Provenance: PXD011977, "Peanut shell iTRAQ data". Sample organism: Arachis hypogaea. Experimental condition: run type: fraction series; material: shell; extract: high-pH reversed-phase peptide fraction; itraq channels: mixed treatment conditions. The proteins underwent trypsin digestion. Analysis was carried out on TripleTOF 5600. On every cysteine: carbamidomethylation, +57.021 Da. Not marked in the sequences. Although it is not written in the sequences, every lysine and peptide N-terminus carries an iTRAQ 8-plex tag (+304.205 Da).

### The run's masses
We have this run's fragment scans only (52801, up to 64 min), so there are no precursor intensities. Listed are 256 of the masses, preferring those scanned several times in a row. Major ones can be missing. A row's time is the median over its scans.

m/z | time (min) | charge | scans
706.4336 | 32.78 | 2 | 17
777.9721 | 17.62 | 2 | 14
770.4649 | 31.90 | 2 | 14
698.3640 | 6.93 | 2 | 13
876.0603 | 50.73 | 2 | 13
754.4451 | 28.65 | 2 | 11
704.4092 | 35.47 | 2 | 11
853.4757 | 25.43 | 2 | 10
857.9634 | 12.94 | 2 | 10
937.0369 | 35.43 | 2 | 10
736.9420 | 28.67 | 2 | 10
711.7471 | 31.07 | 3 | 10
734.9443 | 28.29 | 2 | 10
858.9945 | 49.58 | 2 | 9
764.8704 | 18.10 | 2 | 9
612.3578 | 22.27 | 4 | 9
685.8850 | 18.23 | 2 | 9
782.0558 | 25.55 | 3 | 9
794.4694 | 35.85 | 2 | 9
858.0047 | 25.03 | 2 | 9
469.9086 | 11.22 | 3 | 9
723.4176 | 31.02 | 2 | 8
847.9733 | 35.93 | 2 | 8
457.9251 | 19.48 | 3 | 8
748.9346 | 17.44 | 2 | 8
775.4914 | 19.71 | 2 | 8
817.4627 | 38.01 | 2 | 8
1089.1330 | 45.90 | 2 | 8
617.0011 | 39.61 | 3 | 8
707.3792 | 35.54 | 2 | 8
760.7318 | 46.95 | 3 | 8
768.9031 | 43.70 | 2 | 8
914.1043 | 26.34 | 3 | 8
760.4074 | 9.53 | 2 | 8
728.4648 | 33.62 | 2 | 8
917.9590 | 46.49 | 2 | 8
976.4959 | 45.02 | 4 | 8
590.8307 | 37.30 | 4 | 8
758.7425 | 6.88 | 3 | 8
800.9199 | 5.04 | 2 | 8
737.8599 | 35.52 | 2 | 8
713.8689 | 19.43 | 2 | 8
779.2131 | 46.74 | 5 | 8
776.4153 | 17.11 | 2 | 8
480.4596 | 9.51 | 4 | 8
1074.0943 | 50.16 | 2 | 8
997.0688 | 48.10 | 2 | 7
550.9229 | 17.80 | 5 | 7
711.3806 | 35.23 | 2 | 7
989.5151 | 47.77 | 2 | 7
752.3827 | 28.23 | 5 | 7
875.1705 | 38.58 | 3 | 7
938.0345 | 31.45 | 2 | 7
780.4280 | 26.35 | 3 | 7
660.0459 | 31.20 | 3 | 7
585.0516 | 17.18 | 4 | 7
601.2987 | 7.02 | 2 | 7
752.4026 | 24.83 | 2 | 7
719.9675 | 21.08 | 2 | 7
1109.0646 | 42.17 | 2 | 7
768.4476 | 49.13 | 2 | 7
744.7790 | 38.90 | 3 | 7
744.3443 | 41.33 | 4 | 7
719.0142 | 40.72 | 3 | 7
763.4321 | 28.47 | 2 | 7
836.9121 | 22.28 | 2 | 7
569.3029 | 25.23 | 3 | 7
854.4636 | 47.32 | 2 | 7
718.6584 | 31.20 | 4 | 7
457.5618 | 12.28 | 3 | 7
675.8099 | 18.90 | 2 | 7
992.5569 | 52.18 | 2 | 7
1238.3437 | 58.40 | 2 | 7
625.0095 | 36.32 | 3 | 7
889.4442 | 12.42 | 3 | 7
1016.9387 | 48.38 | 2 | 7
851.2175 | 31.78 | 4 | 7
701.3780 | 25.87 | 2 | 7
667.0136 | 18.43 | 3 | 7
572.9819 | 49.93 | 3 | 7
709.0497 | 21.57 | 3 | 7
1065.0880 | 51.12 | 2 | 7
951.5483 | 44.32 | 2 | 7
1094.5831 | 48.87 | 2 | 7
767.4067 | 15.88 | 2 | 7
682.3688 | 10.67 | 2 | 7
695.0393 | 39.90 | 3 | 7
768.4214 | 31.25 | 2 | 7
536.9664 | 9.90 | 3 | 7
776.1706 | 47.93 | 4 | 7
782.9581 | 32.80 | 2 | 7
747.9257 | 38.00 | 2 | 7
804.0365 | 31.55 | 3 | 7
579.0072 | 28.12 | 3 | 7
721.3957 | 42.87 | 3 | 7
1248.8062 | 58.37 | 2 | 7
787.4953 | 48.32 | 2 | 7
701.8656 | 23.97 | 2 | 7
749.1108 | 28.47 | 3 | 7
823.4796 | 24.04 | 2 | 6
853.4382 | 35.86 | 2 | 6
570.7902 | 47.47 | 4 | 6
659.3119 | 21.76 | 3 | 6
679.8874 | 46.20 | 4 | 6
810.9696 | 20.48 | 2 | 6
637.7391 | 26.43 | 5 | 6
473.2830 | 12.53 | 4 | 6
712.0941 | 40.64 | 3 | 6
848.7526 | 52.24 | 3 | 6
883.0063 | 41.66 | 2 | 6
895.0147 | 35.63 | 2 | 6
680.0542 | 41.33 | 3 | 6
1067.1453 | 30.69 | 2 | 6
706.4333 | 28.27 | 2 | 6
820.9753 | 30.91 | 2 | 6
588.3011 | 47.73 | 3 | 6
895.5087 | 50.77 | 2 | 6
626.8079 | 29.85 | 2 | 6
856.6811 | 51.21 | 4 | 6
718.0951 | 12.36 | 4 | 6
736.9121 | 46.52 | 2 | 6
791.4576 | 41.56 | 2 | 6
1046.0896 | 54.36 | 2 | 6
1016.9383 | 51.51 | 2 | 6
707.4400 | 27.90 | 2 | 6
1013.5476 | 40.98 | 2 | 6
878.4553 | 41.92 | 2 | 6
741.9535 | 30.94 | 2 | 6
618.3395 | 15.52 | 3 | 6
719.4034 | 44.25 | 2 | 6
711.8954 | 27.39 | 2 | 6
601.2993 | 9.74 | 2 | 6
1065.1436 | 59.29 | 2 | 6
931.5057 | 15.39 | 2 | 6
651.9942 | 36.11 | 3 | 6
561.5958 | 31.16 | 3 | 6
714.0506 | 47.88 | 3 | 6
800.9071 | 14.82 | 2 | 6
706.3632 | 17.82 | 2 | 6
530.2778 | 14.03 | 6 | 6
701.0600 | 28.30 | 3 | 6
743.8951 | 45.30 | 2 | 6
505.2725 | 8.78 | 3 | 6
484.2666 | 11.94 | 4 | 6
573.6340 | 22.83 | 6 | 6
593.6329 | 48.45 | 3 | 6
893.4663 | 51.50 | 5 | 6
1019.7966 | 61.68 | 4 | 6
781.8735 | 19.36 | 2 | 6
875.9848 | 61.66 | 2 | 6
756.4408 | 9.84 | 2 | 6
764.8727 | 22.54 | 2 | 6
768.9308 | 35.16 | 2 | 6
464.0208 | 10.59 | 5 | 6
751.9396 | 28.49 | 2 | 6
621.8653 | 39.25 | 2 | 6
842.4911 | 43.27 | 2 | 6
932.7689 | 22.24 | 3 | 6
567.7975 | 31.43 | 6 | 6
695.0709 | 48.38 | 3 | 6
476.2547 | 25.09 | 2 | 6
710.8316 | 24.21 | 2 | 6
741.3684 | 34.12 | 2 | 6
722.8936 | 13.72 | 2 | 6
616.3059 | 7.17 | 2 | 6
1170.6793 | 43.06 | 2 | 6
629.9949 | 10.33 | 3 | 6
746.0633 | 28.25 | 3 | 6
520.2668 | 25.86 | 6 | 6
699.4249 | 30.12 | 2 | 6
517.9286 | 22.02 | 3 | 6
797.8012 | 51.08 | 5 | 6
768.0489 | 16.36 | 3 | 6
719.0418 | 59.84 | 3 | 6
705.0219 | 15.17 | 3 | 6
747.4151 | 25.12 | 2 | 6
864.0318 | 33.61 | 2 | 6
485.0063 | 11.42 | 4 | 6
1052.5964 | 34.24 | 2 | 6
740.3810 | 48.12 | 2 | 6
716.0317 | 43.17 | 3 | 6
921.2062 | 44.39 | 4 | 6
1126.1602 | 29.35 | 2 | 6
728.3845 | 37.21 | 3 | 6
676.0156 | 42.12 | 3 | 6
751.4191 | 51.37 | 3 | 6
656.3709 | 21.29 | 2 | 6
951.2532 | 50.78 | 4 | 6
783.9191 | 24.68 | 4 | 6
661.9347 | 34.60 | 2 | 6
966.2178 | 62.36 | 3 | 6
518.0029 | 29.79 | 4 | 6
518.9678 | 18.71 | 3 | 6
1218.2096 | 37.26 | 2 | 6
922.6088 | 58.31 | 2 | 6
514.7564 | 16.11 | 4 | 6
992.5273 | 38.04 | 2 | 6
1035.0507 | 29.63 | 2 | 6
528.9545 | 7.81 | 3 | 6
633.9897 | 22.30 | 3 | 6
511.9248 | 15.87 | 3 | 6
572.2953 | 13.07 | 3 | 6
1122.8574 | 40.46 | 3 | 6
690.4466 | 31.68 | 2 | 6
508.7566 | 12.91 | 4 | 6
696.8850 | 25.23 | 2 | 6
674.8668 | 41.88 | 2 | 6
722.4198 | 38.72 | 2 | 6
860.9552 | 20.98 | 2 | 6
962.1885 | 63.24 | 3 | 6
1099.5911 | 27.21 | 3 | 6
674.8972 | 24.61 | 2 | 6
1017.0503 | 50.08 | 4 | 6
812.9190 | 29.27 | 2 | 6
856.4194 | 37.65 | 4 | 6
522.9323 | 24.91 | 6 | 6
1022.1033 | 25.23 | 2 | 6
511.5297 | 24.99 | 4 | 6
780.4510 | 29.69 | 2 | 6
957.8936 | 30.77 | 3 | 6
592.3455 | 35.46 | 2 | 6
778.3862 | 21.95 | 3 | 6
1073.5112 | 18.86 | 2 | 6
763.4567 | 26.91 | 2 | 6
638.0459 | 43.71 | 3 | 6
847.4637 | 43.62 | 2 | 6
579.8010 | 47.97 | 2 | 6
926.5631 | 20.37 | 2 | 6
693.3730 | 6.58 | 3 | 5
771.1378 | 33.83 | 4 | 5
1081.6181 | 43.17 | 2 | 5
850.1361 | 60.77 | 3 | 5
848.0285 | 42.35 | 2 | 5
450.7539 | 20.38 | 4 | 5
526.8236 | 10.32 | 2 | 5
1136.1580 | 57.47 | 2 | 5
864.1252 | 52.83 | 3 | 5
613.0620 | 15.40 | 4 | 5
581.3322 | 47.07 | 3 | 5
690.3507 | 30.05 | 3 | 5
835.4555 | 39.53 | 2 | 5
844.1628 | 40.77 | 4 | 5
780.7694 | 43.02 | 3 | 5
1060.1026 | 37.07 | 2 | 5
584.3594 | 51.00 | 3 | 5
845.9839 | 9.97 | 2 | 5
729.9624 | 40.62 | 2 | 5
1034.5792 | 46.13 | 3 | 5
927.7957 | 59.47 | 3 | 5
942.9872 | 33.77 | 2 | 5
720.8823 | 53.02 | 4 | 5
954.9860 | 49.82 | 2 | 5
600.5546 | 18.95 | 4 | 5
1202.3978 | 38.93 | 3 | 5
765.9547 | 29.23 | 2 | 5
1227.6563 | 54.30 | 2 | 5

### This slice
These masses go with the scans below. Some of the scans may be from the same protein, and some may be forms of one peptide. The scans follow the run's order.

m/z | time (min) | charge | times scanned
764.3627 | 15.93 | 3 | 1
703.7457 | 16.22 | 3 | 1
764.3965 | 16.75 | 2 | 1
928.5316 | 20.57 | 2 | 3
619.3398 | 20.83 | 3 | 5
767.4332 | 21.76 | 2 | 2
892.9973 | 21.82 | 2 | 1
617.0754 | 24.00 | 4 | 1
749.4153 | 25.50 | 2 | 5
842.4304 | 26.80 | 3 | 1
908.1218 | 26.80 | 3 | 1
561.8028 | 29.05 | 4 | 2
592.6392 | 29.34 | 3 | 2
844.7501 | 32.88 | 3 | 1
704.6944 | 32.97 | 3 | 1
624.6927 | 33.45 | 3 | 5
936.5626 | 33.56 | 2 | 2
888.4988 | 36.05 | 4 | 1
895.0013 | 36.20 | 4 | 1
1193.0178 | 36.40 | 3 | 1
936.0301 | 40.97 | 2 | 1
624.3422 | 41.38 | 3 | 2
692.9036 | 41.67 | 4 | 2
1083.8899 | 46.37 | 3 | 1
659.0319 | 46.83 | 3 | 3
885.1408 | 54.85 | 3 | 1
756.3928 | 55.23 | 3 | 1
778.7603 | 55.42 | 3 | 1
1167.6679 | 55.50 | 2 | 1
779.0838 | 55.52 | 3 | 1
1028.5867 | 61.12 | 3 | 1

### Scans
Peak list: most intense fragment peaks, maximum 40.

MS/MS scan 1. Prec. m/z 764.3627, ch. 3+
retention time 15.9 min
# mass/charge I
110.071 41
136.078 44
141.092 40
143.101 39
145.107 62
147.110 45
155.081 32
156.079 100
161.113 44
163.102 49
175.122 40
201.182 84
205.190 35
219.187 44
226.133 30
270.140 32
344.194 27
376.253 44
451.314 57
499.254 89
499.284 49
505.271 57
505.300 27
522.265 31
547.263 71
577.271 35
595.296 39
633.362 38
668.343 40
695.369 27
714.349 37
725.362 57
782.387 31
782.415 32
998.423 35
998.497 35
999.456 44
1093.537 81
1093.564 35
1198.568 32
Peak identities:
  156.079 y1
  714.349 y6
  1093.537 y10
  376.253 b1
  505.300 b2
  668.343 b3
  782.387 b5
  1198.568 b9
  110.071 immonium H
  136.078 immonium Y
Possible peptides:
  AEYGGTDAEPGPQSQPFVH (confidence 90%)
Protein: Uncharacterized protein (Ahy_A06g029933, A0A445CUM7)

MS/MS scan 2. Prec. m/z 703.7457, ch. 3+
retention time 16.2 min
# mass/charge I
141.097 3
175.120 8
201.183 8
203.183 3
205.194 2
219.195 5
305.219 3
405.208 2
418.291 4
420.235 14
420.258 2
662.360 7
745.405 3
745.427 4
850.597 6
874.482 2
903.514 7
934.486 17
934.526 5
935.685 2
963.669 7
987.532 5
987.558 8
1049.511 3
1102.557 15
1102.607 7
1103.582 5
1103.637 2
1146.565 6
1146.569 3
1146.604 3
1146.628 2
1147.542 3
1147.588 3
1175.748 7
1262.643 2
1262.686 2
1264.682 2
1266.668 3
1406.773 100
Peak identities:
  175.120 y1
  934.486 y9
  1049.511 y10
  1146.569 y11
  418.291 b1
  850.597 b2
  963.669 b3
  1175.748 b5
  935.685 a3
Possible peptides:
  LKLPN(+0.98)GITTSAQTR (confidence 80%)
Protein: Ferredoxin--nitrite reductase, chloroplastic (Ahy_B10g103087, A0A444X377), if the peptide is right

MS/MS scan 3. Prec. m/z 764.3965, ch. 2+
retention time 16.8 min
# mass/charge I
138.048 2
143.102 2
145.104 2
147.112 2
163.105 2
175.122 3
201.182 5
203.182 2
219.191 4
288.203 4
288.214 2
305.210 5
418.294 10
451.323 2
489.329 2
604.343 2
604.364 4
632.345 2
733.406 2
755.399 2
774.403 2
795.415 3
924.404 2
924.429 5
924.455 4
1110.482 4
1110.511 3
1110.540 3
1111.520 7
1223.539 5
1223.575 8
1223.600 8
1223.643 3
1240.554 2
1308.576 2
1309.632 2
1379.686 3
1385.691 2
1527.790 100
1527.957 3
Peak identities:
  175.122 y1
  288.203 y2
  632.345 y6
  795.415 y7
  924.455 y8
  1110.511 y10
  418.294 b1
  489.329 b2
  604.364 b3
  733.406 b4
  755.399 prec-H2O++
Possible peptides:
  IADEYGTGELR (confidence 99%)
Protein: Ferredoxin--nitrite reductase, chloroplastic (Ahy_B10g103087, A0A444X377)

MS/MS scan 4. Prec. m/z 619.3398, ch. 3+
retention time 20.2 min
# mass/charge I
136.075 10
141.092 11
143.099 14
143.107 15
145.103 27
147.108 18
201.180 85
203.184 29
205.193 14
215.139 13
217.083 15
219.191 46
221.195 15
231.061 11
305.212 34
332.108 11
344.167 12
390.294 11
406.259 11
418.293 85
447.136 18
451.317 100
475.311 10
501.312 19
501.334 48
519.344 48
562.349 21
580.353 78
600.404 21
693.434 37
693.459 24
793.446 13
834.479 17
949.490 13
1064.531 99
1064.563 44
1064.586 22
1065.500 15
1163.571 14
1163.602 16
Peak identities:
  451.317 y1
  580.353 y2
  693.434 y3
  418.293 b1
  519.344 b2
  834.479 b5
  949.490 b6
  1064.531 b7
  1163.602 b8
  562.349 y2-H2O
  501.334 b2-H2O
  600.404 b3-H2O
  390.294 a1
  231.061 DD internal
  332.108 TDD internal
  305.212 whole tag
Possible peptides:
  LTVTDDDVIEK (confidence 99%)
Protein: E1 ubiquitin-activating enzyme (Ahy_A07g032472, A0A445C6Y4)

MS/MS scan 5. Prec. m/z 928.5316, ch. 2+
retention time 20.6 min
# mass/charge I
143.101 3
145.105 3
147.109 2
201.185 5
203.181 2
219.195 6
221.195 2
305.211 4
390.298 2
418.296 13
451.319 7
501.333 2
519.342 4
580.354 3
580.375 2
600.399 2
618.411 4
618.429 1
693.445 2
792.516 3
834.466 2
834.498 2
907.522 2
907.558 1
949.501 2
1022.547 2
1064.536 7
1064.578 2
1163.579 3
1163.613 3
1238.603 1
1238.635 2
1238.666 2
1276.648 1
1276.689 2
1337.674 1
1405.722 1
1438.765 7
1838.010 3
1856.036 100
The same neutral mass as scan 4, in a different charge state and at about the same time. Shared peaks include scan 4's b2, b5, b6, b7, b8, y1, y2 and y3.
Peak identities:
  451.319 y1
  580.354 y2
  693.445 y3
  792.516 y4
  1022.547 y6
  1238.635 y8
  1438.765 y10
  418.296 b1
  519.342 b2
  618.411 b3
  834.498 b5
  949.501 b6
  1064.536 b7
  1163.613 b8
  1276.689 b9
  1405.722 b10
  501.333 b2-H2O
  600.399 b3-H2O
  390.298 a1
  1856.036 prec
  305.211 whole tag
Possible peptides:
  LTVTDDDVIEK (confidence 99%)
Protein: E1 ubiquitin-activating enzyme (Ahy_A07g032472, A0A445C6Y4)

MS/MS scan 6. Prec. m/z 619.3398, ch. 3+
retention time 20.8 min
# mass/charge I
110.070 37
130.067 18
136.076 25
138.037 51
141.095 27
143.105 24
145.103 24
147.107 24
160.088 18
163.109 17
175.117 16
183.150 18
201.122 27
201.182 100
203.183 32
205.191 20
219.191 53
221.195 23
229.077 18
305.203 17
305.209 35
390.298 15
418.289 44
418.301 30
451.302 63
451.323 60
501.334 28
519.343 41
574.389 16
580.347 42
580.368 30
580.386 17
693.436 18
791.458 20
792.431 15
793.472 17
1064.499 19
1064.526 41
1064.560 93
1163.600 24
The same precursor as scan 4. Recurring here: that scan's b1, b2, b7, b8, y1 and y3.
Peak identities:
  451.323 y1
  580.368 y2
  693.436 y3
  418.301 b1
  519.343 b2
  1064.526 b7
  1163.600 b8
  501.334 b2-H2O
  390.298 a1
Possible peptides:
  LTVTDDDVIEK (confidence 99%)
Protein: E1 ubiquitin-activating enzyme (Ahy_A07g032472, A0A445C6Y4)

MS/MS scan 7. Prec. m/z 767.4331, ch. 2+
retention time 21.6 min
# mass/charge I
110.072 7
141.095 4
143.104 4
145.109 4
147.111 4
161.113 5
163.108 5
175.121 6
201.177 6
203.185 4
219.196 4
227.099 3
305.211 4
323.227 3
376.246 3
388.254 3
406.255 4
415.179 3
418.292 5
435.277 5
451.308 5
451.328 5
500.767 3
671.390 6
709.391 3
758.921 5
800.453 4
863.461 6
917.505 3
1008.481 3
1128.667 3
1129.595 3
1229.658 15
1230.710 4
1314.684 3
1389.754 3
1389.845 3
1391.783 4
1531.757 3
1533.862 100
Peak identities:
  175.121 y1
  435.277 y3
  671.390 y5
  800.453 y6
  406.255 b1
  863.461 b5
  500.767 b6++
  1229.658 b8-NH3
  758.921 prec-NH3++
  1533.862 prec
  110.072 immonium H
  305.211 whole tag
Possible peptides:
  TSQLEHVFIR (confidence 99%)
Protein: Small nuclear ribonucleoprotein Sm D3 (Ahy_B02g060913, A0A445AJK8)

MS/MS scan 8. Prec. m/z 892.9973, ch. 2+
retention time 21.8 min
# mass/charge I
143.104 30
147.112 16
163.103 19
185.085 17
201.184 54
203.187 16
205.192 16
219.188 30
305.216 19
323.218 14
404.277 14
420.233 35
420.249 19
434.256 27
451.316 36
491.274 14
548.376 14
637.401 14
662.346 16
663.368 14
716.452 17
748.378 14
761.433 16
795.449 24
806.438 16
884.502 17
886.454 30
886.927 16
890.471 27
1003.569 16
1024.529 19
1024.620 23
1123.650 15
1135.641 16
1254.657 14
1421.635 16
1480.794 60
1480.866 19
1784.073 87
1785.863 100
Peak identities:
  451.316 y1
  1123.650 y7
  420.233 b1
  761.433 b4
  890.471 b5
  1003.569 b6
  884.502 prec-NH3++
Possible peptides:
  DLEVELETTK (confidence 99%)
Protein: PX domain-containing protein (Ahy_B08g089336, A0A444XXA6)

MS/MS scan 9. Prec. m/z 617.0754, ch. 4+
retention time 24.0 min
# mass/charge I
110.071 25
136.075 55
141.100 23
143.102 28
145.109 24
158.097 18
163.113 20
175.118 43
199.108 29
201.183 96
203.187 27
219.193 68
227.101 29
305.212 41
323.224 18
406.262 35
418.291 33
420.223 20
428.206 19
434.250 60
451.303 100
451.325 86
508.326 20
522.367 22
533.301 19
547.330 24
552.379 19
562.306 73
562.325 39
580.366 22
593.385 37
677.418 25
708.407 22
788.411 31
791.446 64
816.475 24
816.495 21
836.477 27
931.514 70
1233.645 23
Peak identities:
  451.325 y1
  580.366 y2
  708.407 y3
  836.477 y4
  434.250 b1
  562.306 b2
  788.411 b4
  406.262 a1
  305.212 whole tag
Possible peptides:
  EQPEISATEQIVQQEK (confidence 90%)
Protein: RNA helicase (Ahy_A05g021894, A0A445CYT6)

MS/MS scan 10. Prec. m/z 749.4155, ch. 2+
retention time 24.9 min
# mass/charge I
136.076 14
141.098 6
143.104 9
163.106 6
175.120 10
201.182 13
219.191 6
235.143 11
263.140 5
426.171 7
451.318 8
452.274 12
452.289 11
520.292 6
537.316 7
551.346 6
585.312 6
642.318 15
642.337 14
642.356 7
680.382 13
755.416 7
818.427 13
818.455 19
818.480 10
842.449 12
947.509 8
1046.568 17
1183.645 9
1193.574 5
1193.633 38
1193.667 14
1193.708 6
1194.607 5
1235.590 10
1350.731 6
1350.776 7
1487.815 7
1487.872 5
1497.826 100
Peak identities:
  175.120 y1
  818.455 y7
  947.509 y8
  1046.568 y9
  452.274 b1
  551.346 b2
  680.382 b3
  136.076 immonium Y
Possible peptides:
  FVEPVYNAVR (confidence 90%)
Protein: a variant or close relative of Peptidase A1 domain-containing protein (Ahy_A08g038528, A0A445BTN3)

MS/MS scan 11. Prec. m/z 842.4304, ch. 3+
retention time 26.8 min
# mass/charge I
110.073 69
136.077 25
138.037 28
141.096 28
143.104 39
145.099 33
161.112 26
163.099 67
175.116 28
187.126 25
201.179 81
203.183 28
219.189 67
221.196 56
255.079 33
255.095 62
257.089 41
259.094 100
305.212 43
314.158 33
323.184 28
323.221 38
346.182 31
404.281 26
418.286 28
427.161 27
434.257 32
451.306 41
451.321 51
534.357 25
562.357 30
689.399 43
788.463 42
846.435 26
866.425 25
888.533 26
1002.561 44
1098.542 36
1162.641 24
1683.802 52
Peak identities:
  175.116 y1
  1098.542 y9
  562.357 b3
  1162.641 b8
  788.463 b5-H2O
  534.357 a3
  110.073 immonium H
  136.077 immonium Y
  305.212 whole tag
Possible peptides:
  TGVMLINEHGAEAYPFTSQR (confidence 60%)
  SGIPESQEDLYGTMVYK (confidence 10%)
Another sequence also explains some of the peaks.
Protein: protein-disulfide reductase (Ahy_B03g062769, A0A444ZVS4), if the peptide is right

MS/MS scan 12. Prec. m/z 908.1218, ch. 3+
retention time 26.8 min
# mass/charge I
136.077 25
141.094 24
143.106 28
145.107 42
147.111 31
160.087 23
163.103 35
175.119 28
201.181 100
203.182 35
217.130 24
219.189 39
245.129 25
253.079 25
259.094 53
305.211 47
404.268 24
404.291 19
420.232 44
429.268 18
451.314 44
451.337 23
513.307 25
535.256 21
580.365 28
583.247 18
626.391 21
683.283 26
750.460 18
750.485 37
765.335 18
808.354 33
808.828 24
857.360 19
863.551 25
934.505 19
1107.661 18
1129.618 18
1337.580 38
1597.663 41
Peak identities:
  451.314 y1
  580.365 y2
  750.460 y4
  863.551 y5
  1107.661 y7
  420.232 b1
  535.256 b2
  583.247 b7++
  683.283 b9++
  1597.663 b11-H2O
  136.077 immonium Y
  305.211 whole tag
Possible peptides:
  DDDRDDEAEYSPFLGIEK (confidence 99%)
Protein: Coatomer subunit gamma (Ahy_A03g016545, A0A445E3K4)

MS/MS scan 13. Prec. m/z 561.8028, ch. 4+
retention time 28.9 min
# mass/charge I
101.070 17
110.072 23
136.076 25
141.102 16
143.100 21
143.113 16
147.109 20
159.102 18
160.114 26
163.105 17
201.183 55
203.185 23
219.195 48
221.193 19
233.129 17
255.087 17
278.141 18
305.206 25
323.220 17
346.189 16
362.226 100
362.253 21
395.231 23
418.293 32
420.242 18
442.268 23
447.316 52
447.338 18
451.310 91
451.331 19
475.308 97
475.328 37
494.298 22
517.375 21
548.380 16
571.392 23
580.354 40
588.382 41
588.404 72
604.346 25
Peak identities:
  451.310 y1
  442.268 b1
  101.070 immonium Q
  110.072 immonium H
Possible peptides:
  HFGFIEFQSPEVAK (confidence 60%)
Protein: RRM domain-containing protein (Ahy_B06g085227, A0A444YTX5), if the peptide is right

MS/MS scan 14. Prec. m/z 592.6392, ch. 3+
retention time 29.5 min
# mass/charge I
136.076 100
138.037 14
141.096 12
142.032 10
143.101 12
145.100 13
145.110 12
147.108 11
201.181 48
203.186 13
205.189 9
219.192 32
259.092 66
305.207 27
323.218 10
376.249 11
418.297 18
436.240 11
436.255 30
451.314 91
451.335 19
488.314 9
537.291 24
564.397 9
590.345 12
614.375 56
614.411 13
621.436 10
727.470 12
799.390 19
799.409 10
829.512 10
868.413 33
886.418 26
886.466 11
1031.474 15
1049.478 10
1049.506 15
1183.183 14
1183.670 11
Peak identities:
  451.314 y1
  614.375 y2
  727.470 y3
  436.255 b1
  537.291 b2
  799.390 b4
  886.418 b5
  1049.478 b6
  868.413 b5-H2O
  1031.474 b6-H2O
  136.076 immonium Y
Possible peptides:
  MTFDSYLYK (confidence 99%)
Protein: Geranylgeranyl diphosphate reductase, chloroplastic (Ahy_A01g000099, A0A445EJB4)

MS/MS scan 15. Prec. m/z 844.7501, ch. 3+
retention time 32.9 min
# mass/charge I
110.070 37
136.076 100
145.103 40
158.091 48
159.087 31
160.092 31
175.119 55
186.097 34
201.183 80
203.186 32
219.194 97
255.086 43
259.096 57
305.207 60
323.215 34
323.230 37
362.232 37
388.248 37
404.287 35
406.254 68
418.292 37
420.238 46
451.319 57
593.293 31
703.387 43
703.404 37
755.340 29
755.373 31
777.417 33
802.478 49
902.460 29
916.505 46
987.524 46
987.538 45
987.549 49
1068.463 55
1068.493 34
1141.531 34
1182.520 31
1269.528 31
Peak identities:
  175.119 y1
  755.340 y6
  1068.493 y9
  1182.520 y10
  1269.528 y11
  406.254 b1
  703.387 b4
  916.505 b6
  987.538 b7
  158.091 y1-NH3
  136.076 immonium Y
Possible peptides:
  TPAEVNAYLSNPSEYTNAMR (confidence 90%)
Protein: E1 ubiquitin-activating enzyme (Ahy_A07g032472, A0A445C6Y4)

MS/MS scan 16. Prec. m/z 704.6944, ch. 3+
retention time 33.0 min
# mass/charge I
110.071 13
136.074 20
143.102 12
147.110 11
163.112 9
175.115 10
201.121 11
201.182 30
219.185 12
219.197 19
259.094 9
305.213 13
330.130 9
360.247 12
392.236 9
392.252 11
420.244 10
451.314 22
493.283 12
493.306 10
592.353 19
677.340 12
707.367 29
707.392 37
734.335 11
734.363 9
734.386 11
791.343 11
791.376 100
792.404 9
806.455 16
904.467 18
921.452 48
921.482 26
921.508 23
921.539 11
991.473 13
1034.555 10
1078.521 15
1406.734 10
Peak identities:
  677.340 y6
  734.363 y7
  791.376 y8
  904.467 y9
  1078.521 y11
  392.252 b1
  493.283 b2
  592.353 b3
  707.392 b4
  806.455 b5
  921.482 b6
  1034.555 b7
  201.121 TV internal
  330.130 DVD internal
  305.213 whole tag
Possible peptides:
  STVDVDLSSLGGGMNISR (confidence 99%)
Protein: FHA domain-containing protein (Ahy_A08g040840, A0A445C0R4)

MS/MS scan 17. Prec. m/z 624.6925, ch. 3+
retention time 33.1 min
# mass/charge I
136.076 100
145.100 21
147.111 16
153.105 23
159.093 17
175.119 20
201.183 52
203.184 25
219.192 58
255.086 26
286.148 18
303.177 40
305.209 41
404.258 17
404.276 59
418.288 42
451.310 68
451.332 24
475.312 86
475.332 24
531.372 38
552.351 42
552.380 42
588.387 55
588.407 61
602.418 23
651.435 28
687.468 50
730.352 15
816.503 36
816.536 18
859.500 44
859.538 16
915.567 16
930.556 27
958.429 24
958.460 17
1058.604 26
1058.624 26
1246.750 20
Peak identities:
  451.310 y1
  651.435 y3
  404.276 b1
  475.312 b2
  588.407 b3
  687.468 b4
  930.556 b7
  1058.624 b9
  136.076 immonium Y
Possible peptides:
  VALVGDAAGYVTK (confidence 99%)
Protein: Geranylgeranyl diphosphate reductase, chloroplastic (Ahy_A01g000099, A0A445EJB4)

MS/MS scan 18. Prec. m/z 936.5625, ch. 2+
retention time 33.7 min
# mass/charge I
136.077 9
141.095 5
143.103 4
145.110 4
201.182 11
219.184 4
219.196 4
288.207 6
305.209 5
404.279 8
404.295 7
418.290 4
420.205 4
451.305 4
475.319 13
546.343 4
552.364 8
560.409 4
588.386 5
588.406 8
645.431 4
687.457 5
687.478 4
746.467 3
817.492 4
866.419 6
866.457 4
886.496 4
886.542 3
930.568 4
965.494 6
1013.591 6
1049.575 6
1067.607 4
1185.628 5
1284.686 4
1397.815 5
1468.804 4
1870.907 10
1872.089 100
The same neutral mass as scan 17, in a different charge state. Recurring here: scan 17's b1, b2, b3, b4 and b7.
Peak identities:
  552.364 y2
  1013.591 y7
  1185.628 y9
  1284.686 y10
  1397.815 y11
  1468.804 y12
  404.279 b1
  475.319 b2
  588.406 b3
  687.478 b4
  930.568 b7
  560.409 a3
  136.077 immonium Y
Possible peptides:
  VALVGDAAGYVTK (confidence 99%)
Protein: Geranylgeranyl diphosphate reductase, chloroplastic (Ahy_A01g000099, A0A445EJB4)

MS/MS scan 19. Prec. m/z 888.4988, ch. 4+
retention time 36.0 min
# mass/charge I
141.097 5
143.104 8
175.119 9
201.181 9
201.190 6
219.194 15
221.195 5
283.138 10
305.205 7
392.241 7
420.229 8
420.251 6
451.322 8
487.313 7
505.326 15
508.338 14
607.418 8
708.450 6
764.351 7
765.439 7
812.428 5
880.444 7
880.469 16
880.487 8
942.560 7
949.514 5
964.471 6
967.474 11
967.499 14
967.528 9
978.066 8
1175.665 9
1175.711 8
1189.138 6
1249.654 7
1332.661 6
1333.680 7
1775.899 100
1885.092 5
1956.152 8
Peak identities:
  451.322 y1
  508.338 y2
  607.418 y3
  708.450 y4
  1175.711 y9
  942.560 y12++
  978.066 y13++
  392.241 b1
  505.326 b2
  765.439 b4
  880.469 b5
  967.499 b6
  1249.654 b9
  487.313 b2-H2O
  1332.661 b10-H2O
  1333.680 b10-NH3
  283.138 PGQ internal
Possible peptides:
  SLPYDSPGQTFVAFEKPEGLATVGK (confidence 99%)
Protein: Coatomer subunit gamma (Ahy_A03g016545, A0A445E3K4)

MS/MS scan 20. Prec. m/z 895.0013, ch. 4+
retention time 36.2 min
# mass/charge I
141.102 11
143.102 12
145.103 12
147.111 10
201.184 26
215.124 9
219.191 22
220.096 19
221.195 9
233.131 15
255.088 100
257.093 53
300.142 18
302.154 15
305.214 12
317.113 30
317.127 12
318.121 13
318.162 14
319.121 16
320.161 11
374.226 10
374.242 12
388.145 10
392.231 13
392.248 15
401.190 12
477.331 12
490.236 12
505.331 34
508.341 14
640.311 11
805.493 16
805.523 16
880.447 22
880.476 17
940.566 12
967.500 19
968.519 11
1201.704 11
Peak identities:
  508.341 y2
  805.523 y5
  1201.704 y9
  392.248 b1
  505.331 b2
  880.476 b5
  967.500 b6
  477.331 a2
  305.214 whole tag
Possible peptides:
  SLPYDSPGQTFVAFEKPEGLPTVGK (confidence 90%)
Protein: Coatomer subunit gamma (Ahy_A03g016545, A0A445E3K4)

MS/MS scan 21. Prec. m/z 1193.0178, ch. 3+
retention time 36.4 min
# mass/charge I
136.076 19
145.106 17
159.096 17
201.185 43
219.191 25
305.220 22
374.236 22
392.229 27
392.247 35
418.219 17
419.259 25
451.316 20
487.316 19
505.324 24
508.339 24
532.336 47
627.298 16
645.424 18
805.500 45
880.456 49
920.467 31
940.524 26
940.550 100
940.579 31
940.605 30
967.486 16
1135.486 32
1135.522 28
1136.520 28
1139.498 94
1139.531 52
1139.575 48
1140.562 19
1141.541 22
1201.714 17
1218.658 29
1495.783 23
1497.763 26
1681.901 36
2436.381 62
Same neutral mass as scan 20, in a different charge state and at about the same time. Recurring here: that scan's b1, b2, b5, b6, y2 and y9.
Peak identities:
  451.316 y1
  508.339 y2
  805.500 y5
  1201.714 y9
  392.247 b1
  505.324 b2
  880.456 b5
  967.486 b6
  1497.763 b11
  487.316 b2-H2O
  136.076 immonium Y
Possible peptides:
  SLPYDSPGQTFVAFEKPEGLPTVGK (confidence 90%)
Protein: Coatomer subunit gamma (Ahy_A03g016545, A0A445E3K4)

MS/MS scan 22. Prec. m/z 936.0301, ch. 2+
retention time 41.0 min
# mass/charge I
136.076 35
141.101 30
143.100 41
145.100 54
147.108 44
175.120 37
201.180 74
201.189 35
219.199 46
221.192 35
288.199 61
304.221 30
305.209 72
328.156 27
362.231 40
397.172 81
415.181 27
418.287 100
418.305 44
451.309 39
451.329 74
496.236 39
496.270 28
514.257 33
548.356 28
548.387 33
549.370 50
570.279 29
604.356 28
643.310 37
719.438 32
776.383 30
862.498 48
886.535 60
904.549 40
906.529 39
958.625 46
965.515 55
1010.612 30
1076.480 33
Peak identities:
  362.231 b1
  719.438 b4
Possible peptides:
  GPLFWIDTADK (confidence 60%)
Protein: Acetylornithine deacetylase (Ahy_B05g079769, A0A444ZAW8), if the peptide is right

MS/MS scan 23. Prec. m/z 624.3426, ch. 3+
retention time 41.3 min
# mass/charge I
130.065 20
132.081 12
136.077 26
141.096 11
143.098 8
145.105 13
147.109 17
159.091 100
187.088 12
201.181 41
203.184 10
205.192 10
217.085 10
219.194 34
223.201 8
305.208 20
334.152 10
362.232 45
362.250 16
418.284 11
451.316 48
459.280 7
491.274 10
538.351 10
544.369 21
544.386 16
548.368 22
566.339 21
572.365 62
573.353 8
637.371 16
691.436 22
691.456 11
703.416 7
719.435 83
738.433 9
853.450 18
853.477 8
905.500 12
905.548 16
Peak identities:
  451.316 y1
  566.339 y2
  637.371 y3
  738.433 y4
  853.450 y5
  362.232 b1
  459.280 b2
  572.365 b3
  719.435 b4
  905.500 b5
  544.369 a3
  691.436 a4
  334.152 FW internal
  159.091 immonium W
  305.208 whole tag
Possible peptides:
  GPLFWIDTADK (confidence 99%)
Protein: Acetylornithine deacetylase (Ahy_B05g079769, A0A444ZAW8)

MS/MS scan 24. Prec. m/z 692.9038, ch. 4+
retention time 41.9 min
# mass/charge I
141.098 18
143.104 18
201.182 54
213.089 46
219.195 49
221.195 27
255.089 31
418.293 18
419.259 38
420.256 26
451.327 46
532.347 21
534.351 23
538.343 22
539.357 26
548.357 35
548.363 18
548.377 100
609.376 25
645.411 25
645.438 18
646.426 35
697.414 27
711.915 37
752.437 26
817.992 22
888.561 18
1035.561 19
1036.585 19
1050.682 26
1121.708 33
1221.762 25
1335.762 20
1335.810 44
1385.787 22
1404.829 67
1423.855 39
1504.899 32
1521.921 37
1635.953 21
Peak identities:
  451.327 y1
  548.377 y2
  1035.561 y6
  1050.682 b4
  1121.708 b5
  1335.810 b7
  711.915 b8++
  1521.921 b9
  817.992 b10++
  1404.829 b8-H2O
  1504.899 b9-NH3
Possible peptides:
  KLAEAVDSVIVPDFQPK (confidence 98%)
Protein: E1 ubiquitin-activating enzyme (Ahy_A07g032472, A0A445C6Y4)

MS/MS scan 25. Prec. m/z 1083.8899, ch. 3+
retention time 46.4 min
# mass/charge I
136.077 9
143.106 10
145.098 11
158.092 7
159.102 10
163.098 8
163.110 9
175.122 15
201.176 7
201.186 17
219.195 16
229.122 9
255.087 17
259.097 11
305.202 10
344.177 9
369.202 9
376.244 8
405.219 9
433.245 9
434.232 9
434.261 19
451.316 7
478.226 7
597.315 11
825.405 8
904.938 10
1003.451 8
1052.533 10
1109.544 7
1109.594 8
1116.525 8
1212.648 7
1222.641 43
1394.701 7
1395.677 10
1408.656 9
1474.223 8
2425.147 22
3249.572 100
Peak identities:
  175.122 y1
  1052.533 y8
  1109.544 y9
  1222.641 y10
  1394.701 y12
  904.938 y15++
  2425.147 y21
  1408.656 y24++
  434.261 b1
  597.315 b2
  158.092 y1-NH3
  344.177 y2-NH3
  136.077 immonium Y
Possible peptides:
  EYLDSISLTDREEGDLGPVYGFQWR (confidence 90%)
Protein: Bifunctional dihydrofolate reductase-thymidylate synthase (Ahy_B03g068074, A0A445A8S9)

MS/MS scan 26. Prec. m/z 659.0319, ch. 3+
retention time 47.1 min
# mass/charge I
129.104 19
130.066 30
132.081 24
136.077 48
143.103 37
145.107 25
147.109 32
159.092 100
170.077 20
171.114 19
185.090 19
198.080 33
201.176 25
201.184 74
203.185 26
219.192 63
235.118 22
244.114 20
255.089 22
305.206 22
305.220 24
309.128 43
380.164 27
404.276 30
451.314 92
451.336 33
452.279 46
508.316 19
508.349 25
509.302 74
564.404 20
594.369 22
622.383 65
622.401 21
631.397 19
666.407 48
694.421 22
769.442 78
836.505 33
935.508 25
Peak identities:
  451.314 y1
  666.407 y3
  836.505 y5
  452.279 b1
  509.302 b2
  622.383 b3
  769.442 b4
  935.508 b6-H2O
  159.092 immonium W
Possible peptides:
  FGIFPSWGLSQK (confidence 99%)
Protein: Enoyl-CoA hydratase (Ahy_A01g001081, A0A445AWI9)

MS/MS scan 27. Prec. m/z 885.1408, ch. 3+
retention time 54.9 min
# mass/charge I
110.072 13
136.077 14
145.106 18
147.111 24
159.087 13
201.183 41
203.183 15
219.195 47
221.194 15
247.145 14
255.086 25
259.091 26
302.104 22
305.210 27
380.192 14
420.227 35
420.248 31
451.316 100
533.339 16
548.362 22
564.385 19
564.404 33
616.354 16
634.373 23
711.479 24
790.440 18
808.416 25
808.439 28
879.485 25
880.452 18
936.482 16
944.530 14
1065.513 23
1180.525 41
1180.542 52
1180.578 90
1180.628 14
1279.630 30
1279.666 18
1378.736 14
Peak identities:
  451.316 y1
  564.404 y2
  711.479 y3
  420.248 b1
  634.373 b3
  808.439 b5
  879.485 b6
  936.482 b7
  1180.578 b9
  1279.630 b10
  616.354 b3-H2O
  790.440 b5-H2O
  247.145 VF internal
Possible peptides:
  DLTSSAGEDVVFAMNTFIK (confidence 99%)
Protein: DUF760 domain-containing protein (Ahy_A08g037738, A0A445BRM7)

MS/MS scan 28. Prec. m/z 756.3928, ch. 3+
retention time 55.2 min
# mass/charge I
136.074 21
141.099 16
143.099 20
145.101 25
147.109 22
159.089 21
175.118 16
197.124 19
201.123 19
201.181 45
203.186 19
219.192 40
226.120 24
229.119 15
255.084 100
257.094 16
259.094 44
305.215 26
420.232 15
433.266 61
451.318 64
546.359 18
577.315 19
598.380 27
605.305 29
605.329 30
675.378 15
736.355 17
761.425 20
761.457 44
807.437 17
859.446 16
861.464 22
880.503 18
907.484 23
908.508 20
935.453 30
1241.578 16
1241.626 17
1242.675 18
Peak identities:
  451.318 y1
  598.380 y2
  433.266 b1
  546.359 b2
  761.457 b4
  908.508 b5
  1241.626 b8
  305.215 whole tag
Possible peptides:
  QITNFMSDIADEFK (confidence 99%)
Protein: Coatomer subunit gamma (Ahy_A03g016545, A0A445E3K4)

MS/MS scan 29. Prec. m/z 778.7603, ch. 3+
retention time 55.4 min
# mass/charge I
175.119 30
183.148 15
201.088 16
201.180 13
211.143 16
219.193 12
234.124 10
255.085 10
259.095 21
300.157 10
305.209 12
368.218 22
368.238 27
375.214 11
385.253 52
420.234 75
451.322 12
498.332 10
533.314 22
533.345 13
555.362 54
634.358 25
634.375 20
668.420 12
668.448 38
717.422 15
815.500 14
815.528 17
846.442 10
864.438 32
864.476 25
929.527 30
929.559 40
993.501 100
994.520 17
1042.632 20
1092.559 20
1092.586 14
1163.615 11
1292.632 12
Peak identities:
  175.119 y1
  385.253 y3
  498.332 y4
  555.362 y5
  668.448 y6
  815.500 y7
  929.559 y8
  1042.632 y9
  420.234 b1
  533.314 b2
  634.375 b3
  864.476 b5
  993.501 b6
  1092.586 b7
  1163.615 b8
  1292.632 b9
  717.422 b4-H2O
  846.442 b5-H2O
  183.148 LP-CO internal
  201.088 AE internal
  211.143 LP internal
  300.157 EVA internal
  305.209 whole tag
Possible peptides:
  DLTTEEVAELNFLGLPIR (confidence 99%)
Protein: C3H1-type domain-containing protein (Ahy_A01g002501, A0A445EQT6)

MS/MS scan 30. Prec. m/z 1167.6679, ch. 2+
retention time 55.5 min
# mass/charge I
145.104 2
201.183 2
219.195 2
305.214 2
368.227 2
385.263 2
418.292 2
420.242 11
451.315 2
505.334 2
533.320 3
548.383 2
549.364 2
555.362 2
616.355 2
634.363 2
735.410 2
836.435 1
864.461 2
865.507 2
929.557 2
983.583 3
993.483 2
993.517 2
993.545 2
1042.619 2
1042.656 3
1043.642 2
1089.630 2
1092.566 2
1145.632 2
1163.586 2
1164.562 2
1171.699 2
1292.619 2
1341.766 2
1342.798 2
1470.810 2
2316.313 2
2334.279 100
Same neutral mass as scan 29, at another charge and at about the same time. Recurring here: scan 29's b2, b3, b5, b6, b7, y3, y5 and y8.
Peak identities:
  385.263 y3
  555.362 y5
  929.557 y8
  1042.656 y9
  1171.699 y10
  1341.766 y12
  1470.810 y13
  420.242 b1
  533.320 b2
  634.363 b3
  735.410 b4
  864.461 b5
  993.517 b6
  1092.566 b7
  368.227 y3-NH3
  616.355 b3-H2O
  505.334 a2
  2334.279 prec
  305.214 whole tag
Possible peptides:
  DLTTEEVAELNFLGLPIR (confidence 99%)
Protein: C3H1-type domain-containing protein (Ahy_A01g002501, A0A445EQT6)

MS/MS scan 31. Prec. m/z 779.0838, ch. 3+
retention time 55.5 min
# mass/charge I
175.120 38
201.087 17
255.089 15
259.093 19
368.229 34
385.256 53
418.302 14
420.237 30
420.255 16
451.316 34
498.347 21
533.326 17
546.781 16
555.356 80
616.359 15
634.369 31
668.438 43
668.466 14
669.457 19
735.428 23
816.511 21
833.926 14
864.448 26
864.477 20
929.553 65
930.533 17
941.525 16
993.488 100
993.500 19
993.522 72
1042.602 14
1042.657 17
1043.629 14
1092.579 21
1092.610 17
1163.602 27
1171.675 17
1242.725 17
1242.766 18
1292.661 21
Peak identities:
  175.120 y1
  385.256 y3
  498.347 y4
  555.356 y5
  668.438 y6
  929.553 y8
  1042.657 y9
  1171.675 y10
  1242.725 y11
  420.237 b1
  533.326 b2
  634.369 b3
  735.428 b4
  864.448 b5
  993.500 b6
  1092.579 b7
  1163.602 b8
  1292.661 b9
  368.229 y3-NH3
  616.359 b3-H2O
  201.087 AE internal
  259.093 EE internal
Possible peptides:
  DLTTEEVAELNFLGLPIR picked at isotope +1 (confidence 90%)
Protein: C3H1-type domain-containing protein (Ahy_A01g002501, A0A445EQT6)

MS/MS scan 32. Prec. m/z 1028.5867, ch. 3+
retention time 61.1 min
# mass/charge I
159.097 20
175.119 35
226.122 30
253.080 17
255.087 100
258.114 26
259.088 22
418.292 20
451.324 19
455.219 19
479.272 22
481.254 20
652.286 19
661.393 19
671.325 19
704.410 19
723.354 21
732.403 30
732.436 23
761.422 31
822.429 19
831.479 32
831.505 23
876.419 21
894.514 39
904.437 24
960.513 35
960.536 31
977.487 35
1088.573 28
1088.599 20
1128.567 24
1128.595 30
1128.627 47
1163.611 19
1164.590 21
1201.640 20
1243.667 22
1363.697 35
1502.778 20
Peak identities:
  175.119 y1
  894.514 y8
  1128.627 y10
  418.292 b1
  661.393 b3
  732.436 b4
  831.479 b5
  960.536 b6
  1088.599 b7
  1502.778 b11
Possible peptides:
  LDQAVEQLTEAILLNPHSAILYATR (confidence 90%)
Protein: TPR repeat-containing thioredoxin TDX (Ahy_B03g062379, A0A444ZTX8)

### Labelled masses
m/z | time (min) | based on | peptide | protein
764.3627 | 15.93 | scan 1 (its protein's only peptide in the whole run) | AEYGGTDAEPGPQSQPFVH | Uncharacterized protein (A0A445CUM7) (rests on one peptide)
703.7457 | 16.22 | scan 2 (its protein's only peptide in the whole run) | LKLPN(+0.98)GITTSAQTR (uncertain) | Ferredoxin--nitrite reductase, chloroplastic (A0A444X377), if the peptide is right (rests on one peptide)
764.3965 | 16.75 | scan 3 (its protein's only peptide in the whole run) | IADEYGTGELR | Ferredoxin--nitrite reductase, chloroplastic (A0A444X377) (rests on one peptide)
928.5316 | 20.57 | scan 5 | LTVTDDDVIEK | E1 ubiquitin-activating enzyme (A0A445C6Y4)
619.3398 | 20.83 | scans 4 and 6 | LTVTDDDVIEK | E1 ubiquitin-activating enzyme (A0A445C6Y4)
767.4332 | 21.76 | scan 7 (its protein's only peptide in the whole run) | TSQLEHVFIR | Small nuclear ribonucleoprotein Sm D3 (A0A445AJK8) (rests on one peptide)
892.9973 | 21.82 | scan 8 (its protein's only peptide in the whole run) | DLEVELETTK | PX domain-containing protein (A0A444XXA6) (rests on one peptide)
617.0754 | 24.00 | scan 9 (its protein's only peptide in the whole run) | EQPEISATEQIVQQEK | RNA helicase (A0A445CYT6) (rests on one peptide)
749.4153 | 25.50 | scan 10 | FVEPVYNAVR | a variant or close relative of Peptidase A1 domain-containing protein (A0A445BTN3)
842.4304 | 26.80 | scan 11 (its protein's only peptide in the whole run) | TGVMLINEHGAEAYPFTSQR (uncertain) | protein-disulfide reductase (A0A444ZVS4), if the peptide is right (rests on one peptide)
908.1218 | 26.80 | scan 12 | DDDRDDEAEYSPFLGIEK | Coatomer subunit gamma (A0A445E3K4)
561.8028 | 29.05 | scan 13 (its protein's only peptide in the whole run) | HFGFIEFQSPEVAK (uncertain) | RRM domain-containing protein (A0A444YTX5), if the peptide is right (rests on one peptide)
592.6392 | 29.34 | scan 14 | MTFDSYLYK | Geranylgeranyl diphosphate reductase, chloroplastic (A0A445EJB4)
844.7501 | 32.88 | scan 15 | TPAEVNAYLSNPSEYTNAMR | E1 ubiquitin-activating enzyme (A0A445C6Y4)
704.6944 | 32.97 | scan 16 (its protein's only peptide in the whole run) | STVDVDLSSLGGGMNISR | FHA domain-containing protein (A0A445C0R4) (rests on one peptide)
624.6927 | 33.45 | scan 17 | VALVGDAAGYVTK | Geranylgeranyl diphosphate reductase, chloroplastic (A0A445EJB4)
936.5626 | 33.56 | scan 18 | VALVGDAAGYVTK | Geranylgeranyl diphosphate reductase, chloroplastic (A0A445EJB4)
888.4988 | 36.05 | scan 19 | SLPYDSPGQTFVAFEKPEGLATVGK | Coatomer subunit gamma (A0A445E3K4)
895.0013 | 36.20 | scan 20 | SLPYDSPGQTFVAFEKPEGLPTVGK | Coatomer subunit gamma (A0A445E3K4)
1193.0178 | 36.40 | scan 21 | SLPYDSPGQTFVAFEKPEGLPTVGK | Coatomer subunit gamma (A0A445E3K4)
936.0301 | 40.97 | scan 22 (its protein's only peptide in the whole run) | GPLFWIDTADK (uncertain) | Acetylornithine deacetylase (A0A444ZAW8), if the peptide is right (rests on one peptide)
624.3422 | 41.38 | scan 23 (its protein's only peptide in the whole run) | GPLFWIDTADK | Acetylornithine deacetylase (A0A444ZAW8) (rests on one peptide)
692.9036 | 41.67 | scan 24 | KLAEAVDSVIVPDFQPK | E1 ubiquitin-activating enzyme (A0A445C6Y4)
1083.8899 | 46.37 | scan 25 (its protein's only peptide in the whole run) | EYLDSISLTDREEGDLGPVYGFQWR | Bifunctional dihydrofolate reductase-thymidylate synthase (A0A445A8S9) (rests on one peptide)
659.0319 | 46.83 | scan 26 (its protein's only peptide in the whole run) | FGIFPSWGLSQK | Enoyl-CoA hydratase (A0A445AWI9) (rests on one peptide)
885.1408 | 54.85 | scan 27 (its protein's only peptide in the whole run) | DLTSSAGEDVVFAMNTFIK | DUF760 domain-containing protein (A0A445BRM7) (rests on one peptide)
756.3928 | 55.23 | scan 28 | QITNFMSDIADEFK | Coatomer subunit gamma (A0A445E3K4)
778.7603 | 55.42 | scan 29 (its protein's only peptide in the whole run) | DLTTEEVAELNFLGLPIR | C3H1-type domain-containing protein (A0A445EQT6) (rests on one peptide)
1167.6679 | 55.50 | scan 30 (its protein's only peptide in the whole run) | DLTTEEVAELNFLGLPIR | C3H1-type domain-containing protein (A0A445EQT6) (rests on one peptide)
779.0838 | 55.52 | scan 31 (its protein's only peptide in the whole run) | DLTTEEVAELNFLGLPIR picked at isotope +1 | C3H1-type domain-containing protein (A0A445EQT6) (rests on one peptide)
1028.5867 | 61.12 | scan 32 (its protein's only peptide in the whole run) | LDQAVEQLTEAILLNPHSAILYATR | TPR repeat-containing thioredoxin TDX (A0A444ZTX8) (rests on one peptide)

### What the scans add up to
- Scans 4, 5, 6, 15 and 24: 3 peptides of E1 ubiquitin-activating enzyme (Ahy_A07g032472, A0A445C6Y4). These scans cover residues 630-640, 789-808 and 920-936 of its 1186 residues.
- Scans 12, 19, 20, 21 and 28: 4 peptides of Coatomer subunit gamma (Ahy_A03g016545, A0A445E3K4). These scans cover residues 9-26, 368-381, 708-732 and 1589-1613 of its 1768 residues.
- Scans 14, 17 and 18: 2 peptides of Geranylgeranyl diphosphate reductase, chloroplastic (Ahy_A01g000099, A0A445EJB4). These scans cover residues 325-337 and 420-428 of its 464 residues.